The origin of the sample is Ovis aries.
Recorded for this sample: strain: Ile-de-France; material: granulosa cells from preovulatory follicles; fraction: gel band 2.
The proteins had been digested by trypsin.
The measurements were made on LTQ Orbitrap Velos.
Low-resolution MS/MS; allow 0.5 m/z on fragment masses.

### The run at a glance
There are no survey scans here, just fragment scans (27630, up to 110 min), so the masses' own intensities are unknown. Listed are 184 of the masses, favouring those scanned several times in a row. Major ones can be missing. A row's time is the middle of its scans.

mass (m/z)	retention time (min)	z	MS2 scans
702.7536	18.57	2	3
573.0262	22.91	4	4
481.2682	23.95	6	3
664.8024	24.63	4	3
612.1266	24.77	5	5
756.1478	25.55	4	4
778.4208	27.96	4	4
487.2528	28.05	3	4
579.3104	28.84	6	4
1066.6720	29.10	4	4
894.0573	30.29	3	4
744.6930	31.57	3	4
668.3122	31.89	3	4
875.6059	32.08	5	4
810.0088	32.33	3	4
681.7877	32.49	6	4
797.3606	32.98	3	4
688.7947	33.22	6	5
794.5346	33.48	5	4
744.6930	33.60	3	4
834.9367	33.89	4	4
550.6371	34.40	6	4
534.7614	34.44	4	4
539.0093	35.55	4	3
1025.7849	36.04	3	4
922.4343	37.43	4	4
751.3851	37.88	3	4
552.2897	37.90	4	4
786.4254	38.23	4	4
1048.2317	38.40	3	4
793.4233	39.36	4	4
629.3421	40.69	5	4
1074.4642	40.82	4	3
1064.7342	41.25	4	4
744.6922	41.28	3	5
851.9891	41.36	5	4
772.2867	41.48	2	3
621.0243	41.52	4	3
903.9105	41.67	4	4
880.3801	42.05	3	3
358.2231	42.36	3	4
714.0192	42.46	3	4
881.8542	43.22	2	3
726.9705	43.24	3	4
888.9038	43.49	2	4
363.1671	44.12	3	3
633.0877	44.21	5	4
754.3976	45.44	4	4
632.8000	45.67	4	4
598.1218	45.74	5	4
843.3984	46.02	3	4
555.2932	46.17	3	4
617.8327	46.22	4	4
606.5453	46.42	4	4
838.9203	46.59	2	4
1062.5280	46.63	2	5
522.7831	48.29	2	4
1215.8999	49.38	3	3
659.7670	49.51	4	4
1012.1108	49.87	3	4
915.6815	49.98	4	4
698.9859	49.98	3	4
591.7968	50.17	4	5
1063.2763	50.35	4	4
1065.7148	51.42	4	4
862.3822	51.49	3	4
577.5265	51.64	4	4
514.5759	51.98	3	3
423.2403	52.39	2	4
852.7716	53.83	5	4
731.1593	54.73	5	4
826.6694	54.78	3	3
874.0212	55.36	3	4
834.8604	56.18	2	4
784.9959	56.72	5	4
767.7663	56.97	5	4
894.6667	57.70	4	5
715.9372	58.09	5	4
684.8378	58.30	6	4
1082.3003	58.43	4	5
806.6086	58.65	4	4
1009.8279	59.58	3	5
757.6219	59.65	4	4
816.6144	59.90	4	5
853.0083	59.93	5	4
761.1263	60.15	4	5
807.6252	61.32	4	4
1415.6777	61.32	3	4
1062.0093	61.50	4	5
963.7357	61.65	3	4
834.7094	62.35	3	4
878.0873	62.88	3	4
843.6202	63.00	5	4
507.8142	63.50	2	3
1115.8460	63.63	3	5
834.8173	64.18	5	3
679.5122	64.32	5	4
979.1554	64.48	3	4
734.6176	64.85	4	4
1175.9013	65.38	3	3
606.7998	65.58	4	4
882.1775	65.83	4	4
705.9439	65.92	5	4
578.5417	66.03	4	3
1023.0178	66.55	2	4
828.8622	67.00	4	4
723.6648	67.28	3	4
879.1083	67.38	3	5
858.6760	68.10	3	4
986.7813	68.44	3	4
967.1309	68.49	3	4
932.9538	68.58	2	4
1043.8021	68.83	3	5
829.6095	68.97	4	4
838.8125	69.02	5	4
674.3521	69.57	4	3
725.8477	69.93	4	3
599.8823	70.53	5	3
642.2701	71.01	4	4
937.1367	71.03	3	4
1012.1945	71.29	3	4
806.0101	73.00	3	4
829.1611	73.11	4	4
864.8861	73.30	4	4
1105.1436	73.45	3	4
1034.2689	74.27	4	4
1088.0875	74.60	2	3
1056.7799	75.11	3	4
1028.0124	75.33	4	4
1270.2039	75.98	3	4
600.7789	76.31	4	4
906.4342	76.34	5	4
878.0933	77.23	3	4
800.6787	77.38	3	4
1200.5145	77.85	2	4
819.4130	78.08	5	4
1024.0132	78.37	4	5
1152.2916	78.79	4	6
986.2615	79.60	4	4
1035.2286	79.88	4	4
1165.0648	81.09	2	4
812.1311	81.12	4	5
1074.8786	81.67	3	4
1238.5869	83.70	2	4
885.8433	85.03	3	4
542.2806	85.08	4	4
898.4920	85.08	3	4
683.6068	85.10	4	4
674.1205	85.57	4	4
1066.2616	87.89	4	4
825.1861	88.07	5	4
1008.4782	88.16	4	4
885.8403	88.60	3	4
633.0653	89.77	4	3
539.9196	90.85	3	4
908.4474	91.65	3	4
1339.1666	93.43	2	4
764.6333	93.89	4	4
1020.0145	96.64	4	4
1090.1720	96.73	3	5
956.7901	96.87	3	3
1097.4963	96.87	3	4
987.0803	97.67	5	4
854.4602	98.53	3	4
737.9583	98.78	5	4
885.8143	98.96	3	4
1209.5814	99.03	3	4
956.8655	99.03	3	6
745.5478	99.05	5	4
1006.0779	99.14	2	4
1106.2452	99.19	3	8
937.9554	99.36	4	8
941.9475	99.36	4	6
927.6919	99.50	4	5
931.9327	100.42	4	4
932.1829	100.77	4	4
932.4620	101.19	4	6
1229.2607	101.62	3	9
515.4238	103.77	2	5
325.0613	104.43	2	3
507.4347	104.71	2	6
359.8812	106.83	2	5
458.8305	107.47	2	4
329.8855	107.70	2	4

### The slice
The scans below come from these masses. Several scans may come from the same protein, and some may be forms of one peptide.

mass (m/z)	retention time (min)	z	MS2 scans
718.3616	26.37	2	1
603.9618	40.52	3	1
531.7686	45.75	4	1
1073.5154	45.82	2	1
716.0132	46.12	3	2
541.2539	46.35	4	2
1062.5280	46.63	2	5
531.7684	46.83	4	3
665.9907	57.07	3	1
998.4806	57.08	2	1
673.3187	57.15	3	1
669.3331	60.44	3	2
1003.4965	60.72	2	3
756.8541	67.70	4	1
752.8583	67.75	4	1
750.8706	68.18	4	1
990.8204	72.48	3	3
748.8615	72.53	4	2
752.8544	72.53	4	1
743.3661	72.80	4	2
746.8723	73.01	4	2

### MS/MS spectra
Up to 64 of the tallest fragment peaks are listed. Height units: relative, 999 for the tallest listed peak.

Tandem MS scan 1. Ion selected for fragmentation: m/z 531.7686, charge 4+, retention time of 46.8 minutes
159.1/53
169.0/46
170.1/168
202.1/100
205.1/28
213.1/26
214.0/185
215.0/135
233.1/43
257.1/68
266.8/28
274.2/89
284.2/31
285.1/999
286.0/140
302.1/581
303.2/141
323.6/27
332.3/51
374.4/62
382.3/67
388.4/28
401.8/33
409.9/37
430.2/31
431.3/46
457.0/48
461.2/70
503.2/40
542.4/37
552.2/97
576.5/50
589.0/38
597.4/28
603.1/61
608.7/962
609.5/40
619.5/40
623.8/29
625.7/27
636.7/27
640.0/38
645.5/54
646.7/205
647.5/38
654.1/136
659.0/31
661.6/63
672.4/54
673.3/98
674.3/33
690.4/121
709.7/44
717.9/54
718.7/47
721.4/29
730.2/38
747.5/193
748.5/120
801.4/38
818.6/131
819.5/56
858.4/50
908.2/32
Peaks accounted for:
* 274.2 = a2
* 302.1 = b2
* 332.3 = y3
* 552.2 = y11^2+
* 597.4 = b10^2+
* 608.7 = y17^3+
* 625.7 = y12^2+
* 646.7 = y6 or y18^3+
* 654.1 = y13^2+ or b11^2+
* 672.4 = b5-H2O
* 673.3 = b5-NH3
* 674.3 = b5-NH3 isotope
* 690.4 = b5
* 747.5 = y7
* 748.5 = y7 isotope
* 818.6 = y8 or b6
Putative IDs:
- WDPYKQGFGNIATNAEGKK | 99%
From: Fibrinogen beta chain (JEQ12_007054, A0A836CUX2)

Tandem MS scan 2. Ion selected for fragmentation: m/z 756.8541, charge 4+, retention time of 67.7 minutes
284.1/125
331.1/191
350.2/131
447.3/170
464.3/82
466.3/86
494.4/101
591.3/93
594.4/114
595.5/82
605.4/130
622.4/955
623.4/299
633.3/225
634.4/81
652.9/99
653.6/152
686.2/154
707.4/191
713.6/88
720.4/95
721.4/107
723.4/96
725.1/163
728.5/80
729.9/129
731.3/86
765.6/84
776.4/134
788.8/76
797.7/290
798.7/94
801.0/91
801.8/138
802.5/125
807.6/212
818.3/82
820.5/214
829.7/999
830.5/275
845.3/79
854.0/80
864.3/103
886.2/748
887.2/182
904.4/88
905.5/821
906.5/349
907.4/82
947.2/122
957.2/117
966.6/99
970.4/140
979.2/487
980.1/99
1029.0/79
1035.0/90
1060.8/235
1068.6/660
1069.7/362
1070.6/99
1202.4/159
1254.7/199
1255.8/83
Peaks accounted for: none
Putative IDs: no peptide assigned

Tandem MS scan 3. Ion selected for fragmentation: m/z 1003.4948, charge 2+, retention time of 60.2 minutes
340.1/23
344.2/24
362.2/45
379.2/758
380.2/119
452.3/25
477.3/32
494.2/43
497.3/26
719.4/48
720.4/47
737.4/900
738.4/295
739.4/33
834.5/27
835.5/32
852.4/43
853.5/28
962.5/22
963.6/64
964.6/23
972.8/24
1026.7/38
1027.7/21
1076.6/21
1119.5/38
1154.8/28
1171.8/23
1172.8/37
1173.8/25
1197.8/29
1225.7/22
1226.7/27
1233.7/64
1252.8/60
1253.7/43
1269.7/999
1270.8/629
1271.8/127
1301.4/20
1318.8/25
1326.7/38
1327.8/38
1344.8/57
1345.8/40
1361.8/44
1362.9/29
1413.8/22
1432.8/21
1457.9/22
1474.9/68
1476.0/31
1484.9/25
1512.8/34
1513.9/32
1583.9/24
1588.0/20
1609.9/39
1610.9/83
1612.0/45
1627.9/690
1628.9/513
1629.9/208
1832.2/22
Peaks accounted for: none
Putative IDs: unassigned

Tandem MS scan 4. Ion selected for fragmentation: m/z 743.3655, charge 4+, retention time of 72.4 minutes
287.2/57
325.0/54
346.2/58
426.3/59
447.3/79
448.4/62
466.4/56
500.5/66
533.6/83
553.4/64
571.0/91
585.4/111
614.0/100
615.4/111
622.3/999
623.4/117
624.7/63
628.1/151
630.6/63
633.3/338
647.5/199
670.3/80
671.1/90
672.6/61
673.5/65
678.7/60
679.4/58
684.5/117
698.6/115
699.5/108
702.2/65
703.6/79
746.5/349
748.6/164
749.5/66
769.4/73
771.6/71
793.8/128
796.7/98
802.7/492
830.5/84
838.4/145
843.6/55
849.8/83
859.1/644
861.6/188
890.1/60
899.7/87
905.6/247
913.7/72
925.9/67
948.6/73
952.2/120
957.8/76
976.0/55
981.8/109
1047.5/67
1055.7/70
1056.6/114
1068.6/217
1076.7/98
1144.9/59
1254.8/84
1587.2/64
Peaks accounted for:
* 533.6 = y5
* 622.3 = b5
* 623.4 = b5 isotope
* 628.1 = b10^2+
* 647.5 = y6
* 684.5 = b11^2+
* 748.6 = y7
* 749.5 = y7 isotope
* 802.7 = y15^2+
* 843.6 = y8-H2O
* 859.1 = y16^2+
* 861.6 = y8
* 905.6 = b8
* 952.2 = y17^2+
* 1055.7 = b18^2+
* 1068.6 = b9
* 1076.7 = y10
* 1254.8 = b10
Putative IDs:
- KYC[Carbamidomethyl]GIPGEYWLGNDKISQLTNMGPTK | 90%
From: Fibrinogen beta chain (JEQ12_007054, A0A836CUX2)

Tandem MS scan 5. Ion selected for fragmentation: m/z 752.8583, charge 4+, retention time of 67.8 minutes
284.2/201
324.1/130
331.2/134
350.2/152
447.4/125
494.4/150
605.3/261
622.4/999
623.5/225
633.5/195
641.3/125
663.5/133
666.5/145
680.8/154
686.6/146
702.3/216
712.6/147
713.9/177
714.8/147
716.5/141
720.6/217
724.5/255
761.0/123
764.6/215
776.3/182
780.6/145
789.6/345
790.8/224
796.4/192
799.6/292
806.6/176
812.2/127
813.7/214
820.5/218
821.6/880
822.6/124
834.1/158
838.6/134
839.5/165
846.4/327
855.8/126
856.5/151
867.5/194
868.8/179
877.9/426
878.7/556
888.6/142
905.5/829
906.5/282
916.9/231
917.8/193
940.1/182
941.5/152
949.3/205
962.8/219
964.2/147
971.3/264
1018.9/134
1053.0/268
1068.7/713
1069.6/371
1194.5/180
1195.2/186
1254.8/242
Relative to scan 4, this peptide measures about 37.97 Da heavier. Shared peaks include that scan's b5, b8, b9 and b10. Shifted by that mass, divided by the ion's charge: scan 4's y15^2+ to 821.6, y16^2+ to 877.9, y17^2+ to 971.3.
Peaks accounted for:
* 605.3 = b5-NH3
* 622.4 = b5
* 623.5 = b5 isotope
* 702.3 = y18^3+ or b6-NH3
* 821.6 = y15^2+
* 846.4 = b14^2+
* 877.9 = y16^2+
* 888.6 = b8-NH3
* 905.5 = b8
* 906.5 = b8 isotope
* 971.3 = y17^2+
* 1053.0 = y18^2+
* 1068.7 = b9
* 1069.6 = b9 isotope
* 1194.5 = y21^2+
* 1254.8 = b10
Putative IDs:
- KYC[Carbamidomethyl]GIPGEYWLGNDKISQLTNMGPTK with a potassium ion in place of a proton (+37.956 Da); the site is not settled | 90%
From: Fibrinogen beta chain (JEQ12_007054, A0A836CUX2)

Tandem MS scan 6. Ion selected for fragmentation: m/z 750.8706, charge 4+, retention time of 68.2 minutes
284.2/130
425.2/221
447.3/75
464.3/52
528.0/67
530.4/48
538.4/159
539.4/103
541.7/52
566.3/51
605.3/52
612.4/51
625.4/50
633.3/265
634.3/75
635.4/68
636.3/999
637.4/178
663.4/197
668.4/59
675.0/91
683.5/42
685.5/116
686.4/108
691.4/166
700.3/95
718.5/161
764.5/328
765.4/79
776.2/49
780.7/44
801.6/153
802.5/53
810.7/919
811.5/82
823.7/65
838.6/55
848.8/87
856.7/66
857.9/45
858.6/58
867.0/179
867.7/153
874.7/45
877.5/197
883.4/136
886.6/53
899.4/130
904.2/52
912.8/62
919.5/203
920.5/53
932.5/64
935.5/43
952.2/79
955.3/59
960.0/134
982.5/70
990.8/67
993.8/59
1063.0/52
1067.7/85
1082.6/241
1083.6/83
Peaks accounted for:
* 636.3 = b5
* 637.4 = b5 isotope
* 663.4 = y6
* 691.4 = b11^2+
* 764.5 = y7
* 765.4 = y7 isotope
* 801.6 = y15-H2O^2+
* 810.7 = y15^2+
* 867.0 = y16^2+
* 877.5 = y8
* 899.4 = y24^3+
* 919.5 = b8
* 920.5 = b8 isotope
* 955.3 = b16^2+
* 960.0 = y17^2+
* 1082.6 = b9
* 1083.6 = b9 isotope
Putative IDs:
- K[Methyl]YC[Carbamidomethyl]GIPGEYWLGNDKISQLTNM[Oxidation]GPTK | 25%
- KYC[Carbamidomethyl]GIPGE[Methyl]YWLGNDKISQLTNM[Oxidation]GPTK | 10%
- none of these | 65%
From: Fibrinogen beta chain (JEQ12_007054, A0A836CUX2), if the peptide is right

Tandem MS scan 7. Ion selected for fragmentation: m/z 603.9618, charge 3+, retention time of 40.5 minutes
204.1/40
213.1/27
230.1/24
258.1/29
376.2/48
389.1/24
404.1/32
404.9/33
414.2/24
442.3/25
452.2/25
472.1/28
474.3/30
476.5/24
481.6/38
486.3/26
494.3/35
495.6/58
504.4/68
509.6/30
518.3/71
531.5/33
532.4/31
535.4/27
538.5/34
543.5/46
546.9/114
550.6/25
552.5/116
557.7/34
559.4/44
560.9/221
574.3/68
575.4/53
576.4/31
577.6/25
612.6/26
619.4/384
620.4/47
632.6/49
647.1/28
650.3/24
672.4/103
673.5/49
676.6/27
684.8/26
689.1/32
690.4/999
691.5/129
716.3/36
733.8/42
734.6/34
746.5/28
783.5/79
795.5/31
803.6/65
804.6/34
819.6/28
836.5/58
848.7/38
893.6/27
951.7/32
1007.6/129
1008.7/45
Peaks accounted for:
* 376.2 = b3
* 486.3 = b4-H2O
* 518.3 = y5
* 552.5 = y11-H2O^2+ or b10-NH3^2+
* 560.9 = b10^2+
* 619.4 = y6
* 620.4 = y6 isotope
* 672.4 = b6-NH3 or y7-H2O
* 690.4 = y7
* 691.5 = y7 isotope
* 836.5 = b7
* 893.6 = b8
* 1007.6 = b9
* 1008.7 = b9 isotope
Putative IDs:
- DPYKQGFGNIATNAEGK | 99%
From: Fibrinogen beta chain (JEQ12_007054, A0A836CUX2)

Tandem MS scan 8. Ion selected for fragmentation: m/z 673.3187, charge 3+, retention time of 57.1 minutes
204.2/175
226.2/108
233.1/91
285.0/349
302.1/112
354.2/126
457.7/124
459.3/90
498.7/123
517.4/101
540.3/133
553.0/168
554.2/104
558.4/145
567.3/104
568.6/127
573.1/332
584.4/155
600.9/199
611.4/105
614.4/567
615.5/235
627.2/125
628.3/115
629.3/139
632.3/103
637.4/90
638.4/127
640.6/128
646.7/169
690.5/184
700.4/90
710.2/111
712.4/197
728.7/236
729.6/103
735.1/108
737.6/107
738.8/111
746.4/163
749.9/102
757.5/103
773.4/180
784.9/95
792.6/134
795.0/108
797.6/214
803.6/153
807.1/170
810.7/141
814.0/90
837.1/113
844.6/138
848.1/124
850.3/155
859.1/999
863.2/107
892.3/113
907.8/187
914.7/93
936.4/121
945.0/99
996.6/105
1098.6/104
Against scan 1, this peptide measures about 106.11 Da lighter. The peaks in common include scan 1's b2 and b5. Moved by the same mass, divided by the ion's charge: that scan's y11^2+ to 498.7 (y10^2+ here).
Peaks accounted for:
* 204.2 = y2
* 302.1 = b2
* 498.7 = y10^2+
* 540.3 = y5
* 600.9 = y12^2+
* 690.5 = b5
* 712.4 = y7
* 810.7 = y15^2+
* 859.1 = y16^2+
* 996.6 = y10
Putative IDs:
- WDPYKQGFGNIATNAEGK, carrying a sodium ion in place of a proton (+21.982 Da) at an undetermined site | 90%
From: Fibrinogen beta chain (JEQ12_007054, A0A836CUX2)

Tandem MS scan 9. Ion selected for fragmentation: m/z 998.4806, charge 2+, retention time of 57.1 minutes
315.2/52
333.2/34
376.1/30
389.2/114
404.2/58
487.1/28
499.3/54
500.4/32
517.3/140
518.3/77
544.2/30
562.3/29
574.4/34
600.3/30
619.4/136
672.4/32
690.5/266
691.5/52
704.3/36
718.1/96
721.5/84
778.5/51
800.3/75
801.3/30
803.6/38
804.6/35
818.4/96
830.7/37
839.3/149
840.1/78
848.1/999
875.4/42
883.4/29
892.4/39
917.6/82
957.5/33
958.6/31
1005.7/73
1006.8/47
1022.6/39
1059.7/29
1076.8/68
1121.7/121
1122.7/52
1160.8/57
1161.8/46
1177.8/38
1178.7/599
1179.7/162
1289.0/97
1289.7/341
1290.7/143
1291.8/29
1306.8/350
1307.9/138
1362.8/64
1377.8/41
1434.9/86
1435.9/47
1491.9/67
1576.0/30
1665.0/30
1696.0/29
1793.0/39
Relative to scan 7, the neutral mass is about 186.08 Da heavier. Shared peaks include that scan's y6. Shifted by that mass: scan 7's b3 to 562.3 (b4 here), b7 to 1022.6 (b8 here).
Peaks accounted for:
* 315.2 = y3-H2O
* 333.2 = y3
* 404.2 = y4
* 544.2 = b4-H2O
* 562.3 = b4
* 619.4 = y6
* 690.5 = y7 or b5
* 718.1 = y14^2+
* 803.6 = y8
* 818.4 = b6
* 839.3 = y16-H2O^2+
* 848.1 = y16^2+
* 875.4 = b7
* 917.6 = y9
* 1005.7 = b8-NH3
* 1006.8 = b8-NH3 isotope
* 1022.6 = b8
* 1121.7 = y11
* 1122.7 = y11 isotope
* 1160.8 = y12-H2O
* 1161.8 = y12-H2O isotope
* 1178.7 = y12
* 1179.7 = y12 isotope
* 1289.7 = b11-NH3 or y13-NH3
* 1306.8 = y13
* 1307.9 = y13 isotope
* 1377.8 = b12
* 1434.9 = y14
* 1435.9 = y14 isotope
* 1576.0 = b14-NH3
Putative IDs:
- WDPYKQGFGNIATNAEGK | 99%
From: Fibrinogen beta chain (JEQ12_007054, A0A836CUX2)

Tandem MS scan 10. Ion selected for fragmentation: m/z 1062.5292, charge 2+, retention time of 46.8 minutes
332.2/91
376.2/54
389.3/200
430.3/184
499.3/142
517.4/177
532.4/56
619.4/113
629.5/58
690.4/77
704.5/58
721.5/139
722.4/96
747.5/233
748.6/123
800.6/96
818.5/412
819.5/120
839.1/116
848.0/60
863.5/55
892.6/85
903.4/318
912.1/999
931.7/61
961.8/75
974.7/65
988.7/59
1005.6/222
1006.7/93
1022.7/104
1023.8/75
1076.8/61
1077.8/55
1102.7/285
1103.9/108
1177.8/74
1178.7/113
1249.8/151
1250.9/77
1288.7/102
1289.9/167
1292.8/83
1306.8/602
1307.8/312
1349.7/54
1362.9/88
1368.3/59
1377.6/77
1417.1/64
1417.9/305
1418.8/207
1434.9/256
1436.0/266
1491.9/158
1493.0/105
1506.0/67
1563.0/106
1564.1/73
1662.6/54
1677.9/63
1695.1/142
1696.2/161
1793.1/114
Same neutral mass as scan 1, at another charge and at about the same time. Shared peaks include scan 1's b5, y3 and y7.
Peaks accounted for:
* 332.2 = y3
* 532.4 = y5
* 629.5 = y6-NH3
* 690.4 = b5
* 747.5 = y7
* 748.6 = y7 isotope
* 800.6 = y8-H2O or b6-H2O
* 818.5 = y8 or b6
* 863.5 = y16^2+
* 912.1 = y17^2+
* 931.7 = y9
* 1005.6 = b8-NH3
* 1006.7 = b8-NH3 isotope
* 1022.7 = b8
* 1023.8 = b8 isotope
* 1102.7 = y11
* 1103.9 = y11 isotope
* 1249.8 = y12
* 1250.9 = y12 isotope
* 1288.7 = b11-H2O or y13-H2O
* 1306.8 = y13
* 1307.8 = y13 isotope
* 1349.7 = a12
* 1377.6 = b12
* 1434.9 = y14
* 1436.0 = y14 isotope
* 1563.0 = y15
* 1564.1 = y15 isotope
* 1793.1 = b16
Putative IDs:
- WDPYKQGFGNIATNAEGKK | 99%
From: Fibrinogen beta chain (JEQ12_007054, A0A836CUX2)

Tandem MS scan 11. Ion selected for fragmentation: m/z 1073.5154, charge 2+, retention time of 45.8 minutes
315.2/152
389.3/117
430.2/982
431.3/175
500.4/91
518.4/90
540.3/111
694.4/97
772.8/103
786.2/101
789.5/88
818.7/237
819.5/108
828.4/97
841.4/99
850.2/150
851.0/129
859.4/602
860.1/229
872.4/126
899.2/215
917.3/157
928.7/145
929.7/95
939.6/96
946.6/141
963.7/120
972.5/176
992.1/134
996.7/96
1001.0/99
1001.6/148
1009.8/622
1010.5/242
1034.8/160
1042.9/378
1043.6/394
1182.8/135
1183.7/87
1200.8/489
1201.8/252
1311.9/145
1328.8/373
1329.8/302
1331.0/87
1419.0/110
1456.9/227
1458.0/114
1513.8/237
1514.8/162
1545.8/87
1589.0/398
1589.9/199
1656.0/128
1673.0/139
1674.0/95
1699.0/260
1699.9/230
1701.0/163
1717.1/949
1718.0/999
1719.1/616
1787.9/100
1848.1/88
Relative to scan 8, the neutral mass is about 128.08 Da heavier. Recurring here: that scan's y5, y10 and y16^2+. Moved by the same mass: scan 8's b2 to 430.2 (b3 here), b5 to 818.7 (b6 here).
Peaks accounted for:
* 315.2 = b2
* 430.2 = b3
* 431.3 = b3 isotope
* 540.3 = y5
* 818.7 = b6
* 819.5 = b6 isotope
* 859.4 = y16^2+
* 928.7 = b7-H2O
* 939.6 = y9
* 946.6 = b7
* 996.7 = y10
* 1009.8 = y18^2+
* 1182.8 = y12-H2O
* 1183.7 = y12-H2O isotope
* 1200.8 = y12
* 1201.8 = y12 isotope
* 1328.8 = y13
* 1329.8 = y13 isotope
* 1456.9 = y14
* 1458.0 = y14 isotope
* 1589.0 = b14-H2O
* 1589.9 = b14-H2O isotope
* 1699.0 = y16-H2O
* 1699.9 = y16-H2O isotope
* 1717.1 = y16
* 1718.0 = y16 isotope
Putative IDs:
- KWDPYKQGFGNIATNAEGK plus a sodium ion in place of a proton (+21.982 Da), site not determined | 90%
From: Fibrinogen beta chain (JEQ12_007054, A0A836CUX2)

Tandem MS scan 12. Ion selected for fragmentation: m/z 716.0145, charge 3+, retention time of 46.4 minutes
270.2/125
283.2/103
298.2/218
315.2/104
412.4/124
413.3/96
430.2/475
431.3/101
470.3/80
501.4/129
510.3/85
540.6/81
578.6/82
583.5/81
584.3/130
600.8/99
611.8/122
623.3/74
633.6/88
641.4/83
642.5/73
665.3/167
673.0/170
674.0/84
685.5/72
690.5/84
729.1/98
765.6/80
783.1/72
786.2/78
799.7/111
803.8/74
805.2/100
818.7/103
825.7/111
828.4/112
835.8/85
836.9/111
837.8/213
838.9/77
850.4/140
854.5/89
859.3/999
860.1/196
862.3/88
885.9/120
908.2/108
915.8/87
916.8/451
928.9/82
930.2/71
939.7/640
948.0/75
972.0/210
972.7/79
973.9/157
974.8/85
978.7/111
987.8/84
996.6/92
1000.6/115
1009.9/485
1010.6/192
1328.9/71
Same neutral mass as scan 11, in a different charge state. The peaks in common include scan 11's b2, b3, y9, y10, y16^2+ and y18^2+.
Peaks accounted for:
* 298.2 = b2-NH3
* 315.2 = b2
* 430.2 = b3
* 431.3 = b3 isotope
* 470.3 = y9^2+
* 600.8 = y12^2+
* 623.3 = y6-H2O
* 641.4 = y6
* 665.3 = y13^2+
* 690.5 = b5
* 729.1 = y14^2+
* 803.8 = b14^2+
* 859.3 = y16^2+
* 916.8 = y17^2+
* 939.7 = y9
* 972.0 = b17^2+
* 996.6 = y10
* 1000.6 = b18^2+ or y18-H2O^2+
* 1009.9 = y18^2+
Putative IDs:
- KWDPYKQGFGNIATNAEGK plus a sodium ion in place of a proton (+21.982 Da), site not determined | 90%
From: Fibrinogen beta chain (JEQ12_007054, A0A836CUX2)

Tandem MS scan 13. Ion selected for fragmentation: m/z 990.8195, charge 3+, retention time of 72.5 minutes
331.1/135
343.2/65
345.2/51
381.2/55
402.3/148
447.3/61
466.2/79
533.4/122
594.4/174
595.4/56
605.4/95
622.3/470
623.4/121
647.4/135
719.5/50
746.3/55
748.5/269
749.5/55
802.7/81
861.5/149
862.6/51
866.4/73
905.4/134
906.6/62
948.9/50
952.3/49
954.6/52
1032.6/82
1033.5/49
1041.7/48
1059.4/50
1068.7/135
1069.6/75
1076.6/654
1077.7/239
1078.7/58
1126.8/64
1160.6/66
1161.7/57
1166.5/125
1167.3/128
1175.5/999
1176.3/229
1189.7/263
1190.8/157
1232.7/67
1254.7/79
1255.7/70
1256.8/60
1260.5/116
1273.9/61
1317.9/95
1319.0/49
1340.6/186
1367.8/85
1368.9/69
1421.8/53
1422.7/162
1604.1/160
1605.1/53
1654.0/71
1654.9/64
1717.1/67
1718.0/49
Same neutral mass as scan 4, in a different charge state and at about the same time. Shared peaks include that scan's b10, y5, y6, y7, y8, y10, y15^2+ and y17^2+.
Peaks accounted for:
* 345.2 = y3
* 402.3 = y4
* 533.4 = y5
* 594.4 = a5
* 605.4 = b5-NH3
* 622.3 = b5
* 623.4 = b5 isotope
* 647.4 = y6
* 719.5 = b6
* 748.5 = y7
* 749.5 = y7 isotope
* 802.7 = y15^2+
* 861.5 = y8
* 862.6 = y8 isotope
* 905.4 = b8
* 906.6 = b8 isotope
* 952.3 = y17^2+
* 1068.7 = b9
* 1069.6 = b9 isotope
* 1076.6 = y10
* 1077.7 = y10 isotope
* 1126.8 = y20^2+
* 1166.5 = y21-H2O^2+ or y21-NH3^2+
* 1175.5 = y21^2+
* 1189.7 = y11
* 1190.8 = y11 isotope
* 1254.7 = b10
* 1255.7 = b10 isotope
* 1260.5 = y23^2+
* 1317.9 = y12
* 1319.0 = y12 isotope
* 1340.6 = y24^2+
* 1367.8 = b11
* 1368.9 = b11 isotope
* 1421.8 = y25^2+
* 1604.1 = y15
* 1605.1 = y15 isotope
* 1654.0 = b14
* 1654.9 = b14 isotope
* 1717.1 = y16
* 1718.0 = y16 isotope
Putative IDs:
- KYC[Carbamidomethyl]GIPGEYWLGNDKISQLTNMGPTK | 99%
From: Fibrinogen beta chain (JEQ12_007054, A0A836CUX2)

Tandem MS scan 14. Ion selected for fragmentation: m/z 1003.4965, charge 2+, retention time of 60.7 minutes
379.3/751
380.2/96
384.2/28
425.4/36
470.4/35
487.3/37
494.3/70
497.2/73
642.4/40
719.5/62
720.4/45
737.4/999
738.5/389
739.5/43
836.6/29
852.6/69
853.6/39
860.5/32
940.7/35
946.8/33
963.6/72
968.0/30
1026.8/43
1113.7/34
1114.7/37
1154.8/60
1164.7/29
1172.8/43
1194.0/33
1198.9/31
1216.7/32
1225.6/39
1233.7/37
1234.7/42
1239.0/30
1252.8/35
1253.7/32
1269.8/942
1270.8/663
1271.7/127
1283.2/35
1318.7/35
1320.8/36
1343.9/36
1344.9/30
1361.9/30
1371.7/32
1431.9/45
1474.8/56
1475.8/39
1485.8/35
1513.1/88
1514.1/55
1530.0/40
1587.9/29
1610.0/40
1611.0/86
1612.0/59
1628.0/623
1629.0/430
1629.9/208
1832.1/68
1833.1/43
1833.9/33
Peaks accounted for: none
Putative IDs: no confident match

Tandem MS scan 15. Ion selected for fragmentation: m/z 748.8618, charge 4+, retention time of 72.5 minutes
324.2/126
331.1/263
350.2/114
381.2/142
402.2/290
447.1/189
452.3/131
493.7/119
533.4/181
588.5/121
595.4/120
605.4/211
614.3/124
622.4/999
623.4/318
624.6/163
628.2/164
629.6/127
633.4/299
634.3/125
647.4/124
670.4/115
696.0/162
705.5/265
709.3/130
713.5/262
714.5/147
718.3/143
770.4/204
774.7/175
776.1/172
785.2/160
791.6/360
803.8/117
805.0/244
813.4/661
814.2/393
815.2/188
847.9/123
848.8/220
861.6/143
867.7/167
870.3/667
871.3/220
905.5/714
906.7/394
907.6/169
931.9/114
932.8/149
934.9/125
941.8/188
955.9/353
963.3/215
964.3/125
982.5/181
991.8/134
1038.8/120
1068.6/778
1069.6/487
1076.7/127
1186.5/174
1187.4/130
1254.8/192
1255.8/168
Peaks accounted for: none
Putative IDs: not identified

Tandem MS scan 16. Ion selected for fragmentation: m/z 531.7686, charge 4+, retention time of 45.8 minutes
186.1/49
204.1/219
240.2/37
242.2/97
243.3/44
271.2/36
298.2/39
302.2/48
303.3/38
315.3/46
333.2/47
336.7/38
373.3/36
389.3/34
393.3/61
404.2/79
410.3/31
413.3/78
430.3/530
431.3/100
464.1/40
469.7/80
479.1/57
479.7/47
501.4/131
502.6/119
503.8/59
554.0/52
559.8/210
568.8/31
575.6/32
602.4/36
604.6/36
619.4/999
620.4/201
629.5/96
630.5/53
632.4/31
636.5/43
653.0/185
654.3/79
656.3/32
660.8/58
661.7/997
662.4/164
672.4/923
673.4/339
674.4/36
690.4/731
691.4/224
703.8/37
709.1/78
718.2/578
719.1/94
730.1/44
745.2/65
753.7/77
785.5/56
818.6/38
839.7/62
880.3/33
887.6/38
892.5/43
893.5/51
Relative to scan 9, this peptide measures about 128.10 Da heavier. Shared peaks include scan 9's y3, y4 and y6.
Peaks accounted for:
* 186.1 = y2-H2O
* 204.1 = y2
* 298.2 = b2-NH3
* 333.2 = y3
* 404.2 = y4
* 430.3 = b3
* 431.3 = b3 isotope
* 602.4 = y6-NH3
* 619.4 = y6
* 620.4 = y6 isotope
* 661.7 = b11^2+
* 662.4 = a5
* 672.4 = b5-H2O or y7-H2O
* 690.4 = y7 or b5
* 718.2 = y14^2+ or b12^2+
* 818.6 = b6
Putative IDs:
- KWDPYKQGFGNIATNAEGK | 99%
From: Fibrinogen beta chain (JEQ12_007054, A0A836CUX2)

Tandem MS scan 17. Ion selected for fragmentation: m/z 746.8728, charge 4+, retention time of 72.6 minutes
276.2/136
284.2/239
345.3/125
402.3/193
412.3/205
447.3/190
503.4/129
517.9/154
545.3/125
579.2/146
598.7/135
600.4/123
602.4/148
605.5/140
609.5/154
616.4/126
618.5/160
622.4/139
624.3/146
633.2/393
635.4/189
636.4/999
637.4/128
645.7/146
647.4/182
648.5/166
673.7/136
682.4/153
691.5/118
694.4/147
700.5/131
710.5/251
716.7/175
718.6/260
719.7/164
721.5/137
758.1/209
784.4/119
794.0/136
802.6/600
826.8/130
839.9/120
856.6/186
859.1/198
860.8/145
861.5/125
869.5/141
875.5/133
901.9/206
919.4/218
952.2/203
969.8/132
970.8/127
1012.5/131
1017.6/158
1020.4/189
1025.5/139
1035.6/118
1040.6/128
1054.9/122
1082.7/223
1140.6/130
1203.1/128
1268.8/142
Peaks accounted for:
* 345.3 = y3
* 402.3 = y4
* 636.4 = b5
* 637.4 = b5 isotope
* 647.4 = y6
* 691.5 = b11^2+
* 802.6 = y15^2+
* 859.1 = y16^2+
* 861.5 = y8
* 952.2 = y17^2+
* 1082.7 = b9
Putative IDs:
- K[Methyl]YC[Carbamidomethyl]GIPGEYWLGNDKISQLTNMGPTK | 30%
- KYC[Carbamidomethyl]GIPGE[Methyl]YWLGNDKISQLTNMGPTK | 5%
- none of these | 65%
From: Fibrinogen beta chain (JEQ12_007054, A0A836CUX2), if the peptide is right

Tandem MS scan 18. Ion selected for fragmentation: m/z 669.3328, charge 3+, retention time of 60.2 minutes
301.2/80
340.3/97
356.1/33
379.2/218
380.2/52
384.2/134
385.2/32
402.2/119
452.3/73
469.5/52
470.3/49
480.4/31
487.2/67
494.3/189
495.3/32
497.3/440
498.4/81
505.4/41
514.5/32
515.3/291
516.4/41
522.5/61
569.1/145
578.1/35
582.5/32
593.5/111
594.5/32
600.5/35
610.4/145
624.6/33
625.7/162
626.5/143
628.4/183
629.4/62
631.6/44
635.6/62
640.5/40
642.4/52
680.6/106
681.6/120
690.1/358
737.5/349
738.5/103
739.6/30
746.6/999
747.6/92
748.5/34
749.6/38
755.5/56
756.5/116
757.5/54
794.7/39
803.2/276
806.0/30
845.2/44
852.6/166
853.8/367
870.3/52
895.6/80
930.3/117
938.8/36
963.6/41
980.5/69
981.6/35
Peaks accounted for: none
Putative IDs: no confident match

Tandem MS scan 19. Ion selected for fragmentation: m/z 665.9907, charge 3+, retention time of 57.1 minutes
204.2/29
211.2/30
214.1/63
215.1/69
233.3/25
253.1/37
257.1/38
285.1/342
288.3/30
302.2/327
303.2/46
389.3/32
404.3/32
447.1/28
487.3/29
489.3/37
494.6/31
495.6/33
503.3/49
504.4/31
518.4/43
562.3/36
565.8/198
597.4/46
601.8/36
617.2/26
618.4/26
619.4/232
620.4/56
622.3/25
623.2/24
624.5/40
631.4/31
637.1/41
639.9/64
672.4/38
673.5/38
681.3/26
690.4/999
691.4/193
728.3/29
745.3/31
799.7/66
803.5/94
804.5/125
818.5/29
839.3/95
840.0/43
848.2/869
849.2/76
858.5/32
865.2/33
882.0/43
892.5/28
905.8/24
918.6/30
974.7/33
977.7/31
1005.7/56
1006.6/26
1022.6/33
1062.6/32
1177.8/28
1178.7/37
The same neutral mass as scan 9, in a different charge state and at about the same time. The peaks in common include scan 9's b4, b6, b8, y4, y6, y8, y12 and y16^2+.
Peaks accounted for:
* 204.2 = y2
* 302.2 = b2
* 404.3 = y4
* 518.4 = y5
* 562.3 = b4
* 565.8 = y16^3+
* 597.4 = b10^2+
* 619.4 = y6
* 620.4 = y6 isotope
* 690.4 = y7 or b5
* 803.5 = y8
* 818.5 = b6
* 839.3 = y16-H2O^2+ or y16-NH3^2+
* 848.2 = y16^2+
* 974.7 = y10
* 1022.6 = b8
* 1178.7 = y12
Putative IDs:
- WDPYKQGFGNIATNAEGK | 99%
From: Fibrinogen beta chain (JEQ12_007054, A0A836CUX2)

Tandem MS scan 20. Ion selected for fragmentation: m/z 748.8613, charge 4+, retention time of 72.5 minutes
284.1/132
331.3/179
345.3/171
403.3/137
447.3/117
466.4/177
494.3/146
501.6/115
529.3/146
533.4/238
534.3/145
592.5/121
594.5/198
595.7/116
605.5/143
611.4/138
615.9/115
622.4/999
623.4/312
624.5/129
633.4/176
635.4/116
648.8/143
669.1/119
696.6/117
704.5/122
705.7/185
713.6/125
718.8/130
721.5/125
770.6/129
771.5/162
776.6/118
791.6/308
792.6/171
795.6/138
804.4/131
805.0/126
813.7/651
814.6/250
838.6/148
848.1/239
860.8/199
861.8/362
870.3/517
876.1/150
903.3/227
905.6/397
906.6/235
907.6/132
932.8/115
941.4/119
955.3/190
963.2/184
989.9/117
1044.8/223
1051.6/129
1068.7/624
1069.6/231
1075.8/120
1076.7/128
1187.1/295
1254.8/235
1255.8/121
Compared with scan 13, the neutral mass is about 21.98 Da heavier. Recurring here: scan 13's b5, b8, b9, b10, y3, y5, y8 and y10. Moved by the same mass, divided by the ion's charge: that scan's y15^2+ to 813.7, y17^2+ to 963.2.
Peaks accounted for:
* 345.3 = y3
* 533.4 = y5
* 605.5 = b5-NH3
* 622.4 = b5
* 623.4 = b5 isotope
* 776.6 = b7
* 813.7 = y15^2+
* 838.6 = b14^2+
* 848.1 = y23^3+
* 861.8 = y8
* 870.3 = y16^2+
* 905.6 = b8
* 906.6 = b8 isotope
* 963.2 = y17^2+
* 1044.8 = y18^2+
* 1051.6 = b9-NH3
* 1068.7 = b9
* 1069.6 = b9 isotope
* 1076.7 = y10
* 1254.8 = b10
* 1255.8 = b10 isotope
Putative IDs:
- KYC[Carbamidomethyl]GIPGEYWLGNDKISQLTNMGPTK, carrying a sodium ion in place of a proton (+21.982 Da) at an undetermined site | 90%
From: Fibrinogen beta chain (JEQ12_007054, A0A836CUX2)

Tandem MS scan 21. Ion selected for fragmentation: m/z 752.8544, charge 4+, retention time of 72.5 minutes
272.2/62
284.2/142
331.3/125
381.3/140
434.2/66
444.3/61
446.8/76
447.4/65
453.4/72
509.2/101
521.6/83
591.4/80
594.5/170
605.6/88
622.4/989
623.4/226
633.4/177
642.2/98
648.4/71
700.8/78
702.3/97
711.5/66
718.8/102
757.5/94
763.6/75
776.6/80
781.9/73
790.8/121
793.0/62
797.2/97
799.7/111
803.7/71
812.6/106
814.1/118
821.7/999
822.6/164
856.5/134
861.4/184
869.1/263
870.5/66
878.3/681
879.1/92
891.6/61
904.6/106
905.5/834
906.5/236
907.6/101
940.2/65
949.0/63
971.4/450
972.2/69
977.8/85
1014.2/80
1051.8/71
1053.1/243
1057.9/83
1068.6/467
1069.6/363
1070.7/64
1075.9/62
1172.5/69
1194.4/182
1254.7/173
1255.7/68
Peaks accounted for: none
Putative IDs: no confident match

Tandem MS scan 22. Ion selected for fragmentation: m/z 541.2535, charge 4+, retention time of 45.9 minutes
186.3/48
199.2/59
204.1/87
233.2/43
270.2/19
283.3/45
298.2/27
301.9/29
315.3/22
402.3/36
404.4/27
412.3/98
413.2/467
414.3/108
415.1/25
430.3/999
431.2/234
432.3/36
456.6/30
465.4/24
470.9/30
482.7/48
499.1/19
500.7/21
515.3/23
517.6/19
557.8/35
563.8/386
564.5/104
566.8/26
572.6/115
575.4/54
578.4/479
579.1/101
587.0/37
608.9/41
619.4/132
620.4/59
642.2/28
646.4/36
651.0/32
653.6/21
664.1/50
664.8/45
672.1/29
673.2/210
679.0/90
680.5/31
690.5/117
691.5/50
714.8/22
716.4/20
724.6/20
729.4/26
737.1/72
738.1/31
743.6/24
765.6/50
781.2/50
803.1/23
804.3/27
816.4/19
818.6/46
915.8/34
Peaks accounted for: none
Putative IDs: unknown

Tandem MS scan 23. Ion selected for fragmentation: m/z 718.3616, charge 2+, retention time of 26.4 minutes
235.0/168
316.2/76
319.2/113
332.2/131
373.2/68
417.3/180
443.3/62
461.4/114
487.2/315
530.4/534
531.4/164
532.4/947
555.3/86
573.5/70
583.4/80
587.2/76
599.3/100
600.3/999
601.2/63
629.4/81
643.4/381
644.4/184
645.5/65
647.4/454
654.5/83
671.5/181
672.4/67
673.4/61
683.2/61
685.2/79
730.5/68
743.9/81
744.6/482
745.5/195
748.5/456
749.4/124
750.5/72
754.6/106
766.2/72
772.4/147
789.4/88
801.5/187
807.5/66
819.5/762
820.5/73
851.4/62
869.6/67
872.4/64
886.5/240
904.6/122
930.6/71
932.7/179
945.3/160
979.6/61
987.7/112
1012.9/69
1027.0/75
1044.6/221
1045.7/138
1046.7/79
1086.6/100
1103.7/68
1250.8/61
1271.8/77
Peaks accounted for:
* 316.2 = b3-NH3
* 332.2 = y3
* 373.2 = b4-NH3
* 443.3 = y4-H2O
* 461.4 = y4
* 487.2 = b5-NH3
* 532.4 = y5
* 599.3 = b6-H2O
* 600.3 = b6-NH3
* 601.2 = b6-NH3 isotope
* 629.4 = y6-H2O
* 647.4 = y6
* 654.5 = y13^2+
* 671.5 = b7-NH3
* 672.4 = b7-NH3 isotope
* 730.5 = y7-H2O
* 748.5 = y7
* 749.4 = y7 isotope
* 772.4 = b8-NH3
* 789.4 = b8
* 801.5 = y8-H2O
* 819.5 = y8
* 820.5 = y8 isotope
* 886.5 = b9-H2O
* 904.6 = b9
* 932.7 = y9
* 1086.6 = b11-H2O or y11-NH3
* 1103.7 = y11
* 1250.8 = y12
* 1271.8 = b13-H2O
Putative IDs:
- QGFGNIATN[Deamidated]AEGKK | 99%
From: Fibrinogen beta chain (JEQ12_007054, A0A836CUX2)

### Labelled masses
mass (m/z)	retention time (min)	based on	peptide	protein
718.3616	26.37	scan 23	QGFGNIATN[Deamidated]AEGKK	Fibrinogen beta chain (A0A836CUX2)
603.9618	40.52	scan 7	DPYKQGFGNIATNAEGK	Fibrinogen beta chain (A0A836CUX2)
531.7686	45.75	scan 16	KWDPYKQGFGNIATNAEGK	Fibrinogen beta chain (A0A836CUX2)
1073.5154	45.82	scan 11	KWDPYKQGFGNIATNAEGK plus a sodium ion in place of a proton (+21.982 Da), site not determined	Fibrinogen beta chain (A0A836CUX2)
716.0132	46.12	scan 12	KWDPYKQGFGNIATNAEGK + a sodium ion in place of a proton (+21.982 Da) (site open)	Fibrinogen beta chain (A0A836CUX2)
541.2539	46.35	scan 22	unknown	-
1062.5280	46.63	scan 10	WDPYKQGFGNIATNAEGKK	Fibrinogen beta chain (A0A836CUX2)
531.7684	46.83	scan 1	WDPYKQGFGNIATNAEGKK	Fibrinogen beta chain (A0A836CUX2)
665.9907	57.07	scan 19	WDPYKQGFGNIATNAEGK	Fibrinogen beta chain (A0A836CUX2)
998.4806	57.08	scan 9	WDPYKQGFGNIATNAEGK	Fibrinogen beta chain (A0A836CUX2)
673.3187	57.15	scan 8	WDPYKQGFGNIATNAEGK plus a sodium ion in place of a proton (+21.982 Da), site not determined	Fibrinogen beta chain (A0A836CUX2)
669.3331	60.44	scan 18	unknown	-
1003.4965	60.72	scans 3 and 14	unknown	-
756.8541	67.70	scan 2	unknown	-
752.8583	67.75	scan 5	KYC[Carbamidomethyl]GIPGEYWLGNDKISQLTNMGPTK, carrying a potassium ion in place of a proton (+37.956 Da) at an undetermined site	Fibrinogen beta chain (A0A836CUX2)
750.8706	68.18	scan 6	K[Methyl]YC[Carbamidomethyl]GIPGEYWLGNDKISQLTNM[Oxidation]GPTK (only a guess)	Fibrinogen beta chain (A0A836CUX2), if the peptide is right
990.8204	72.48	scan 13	KYC[Carbamidomethyl]GIPGEYWLGNDKISQLTNMGPTK	Fibrinogen beta chain (A0A836CUX2)
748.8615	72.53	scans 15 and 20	KYC[Carbamidomethyl]GIPGEYWLGNDKISQLTNMGPTK + a sodium ion in place of a proton (+21.982 Da) (site open)	Fibrinogen beta chain (A0A836CUX2)
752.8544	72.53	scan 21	unknown	-
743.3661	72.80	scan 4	KYC[Carbamidomethyl]GIPGEYWLGNDKISQLTNMGPTK	Fibrinogen beta chain (A0A836CUX2)
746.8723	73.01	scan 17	K[Methyl]YC[Carbamidomethyl]GIPGEYWLGNDKISQLTNMGPTK (only a guess)	Fibrinogen beta chain (A0A836CUX2), if the peptide is right

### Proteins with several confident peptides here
- Scans 1, 4, 5, 7, 8, 9, 10, 11, 12, 13, 16, 19, 20 and 23: 6 peptides of Fibrinogen beta chain (JEQ12_007054, A0A836CUX2). These scans cover residues 298-342 of its 494 residues. Scans 6 and 17 may belong here too.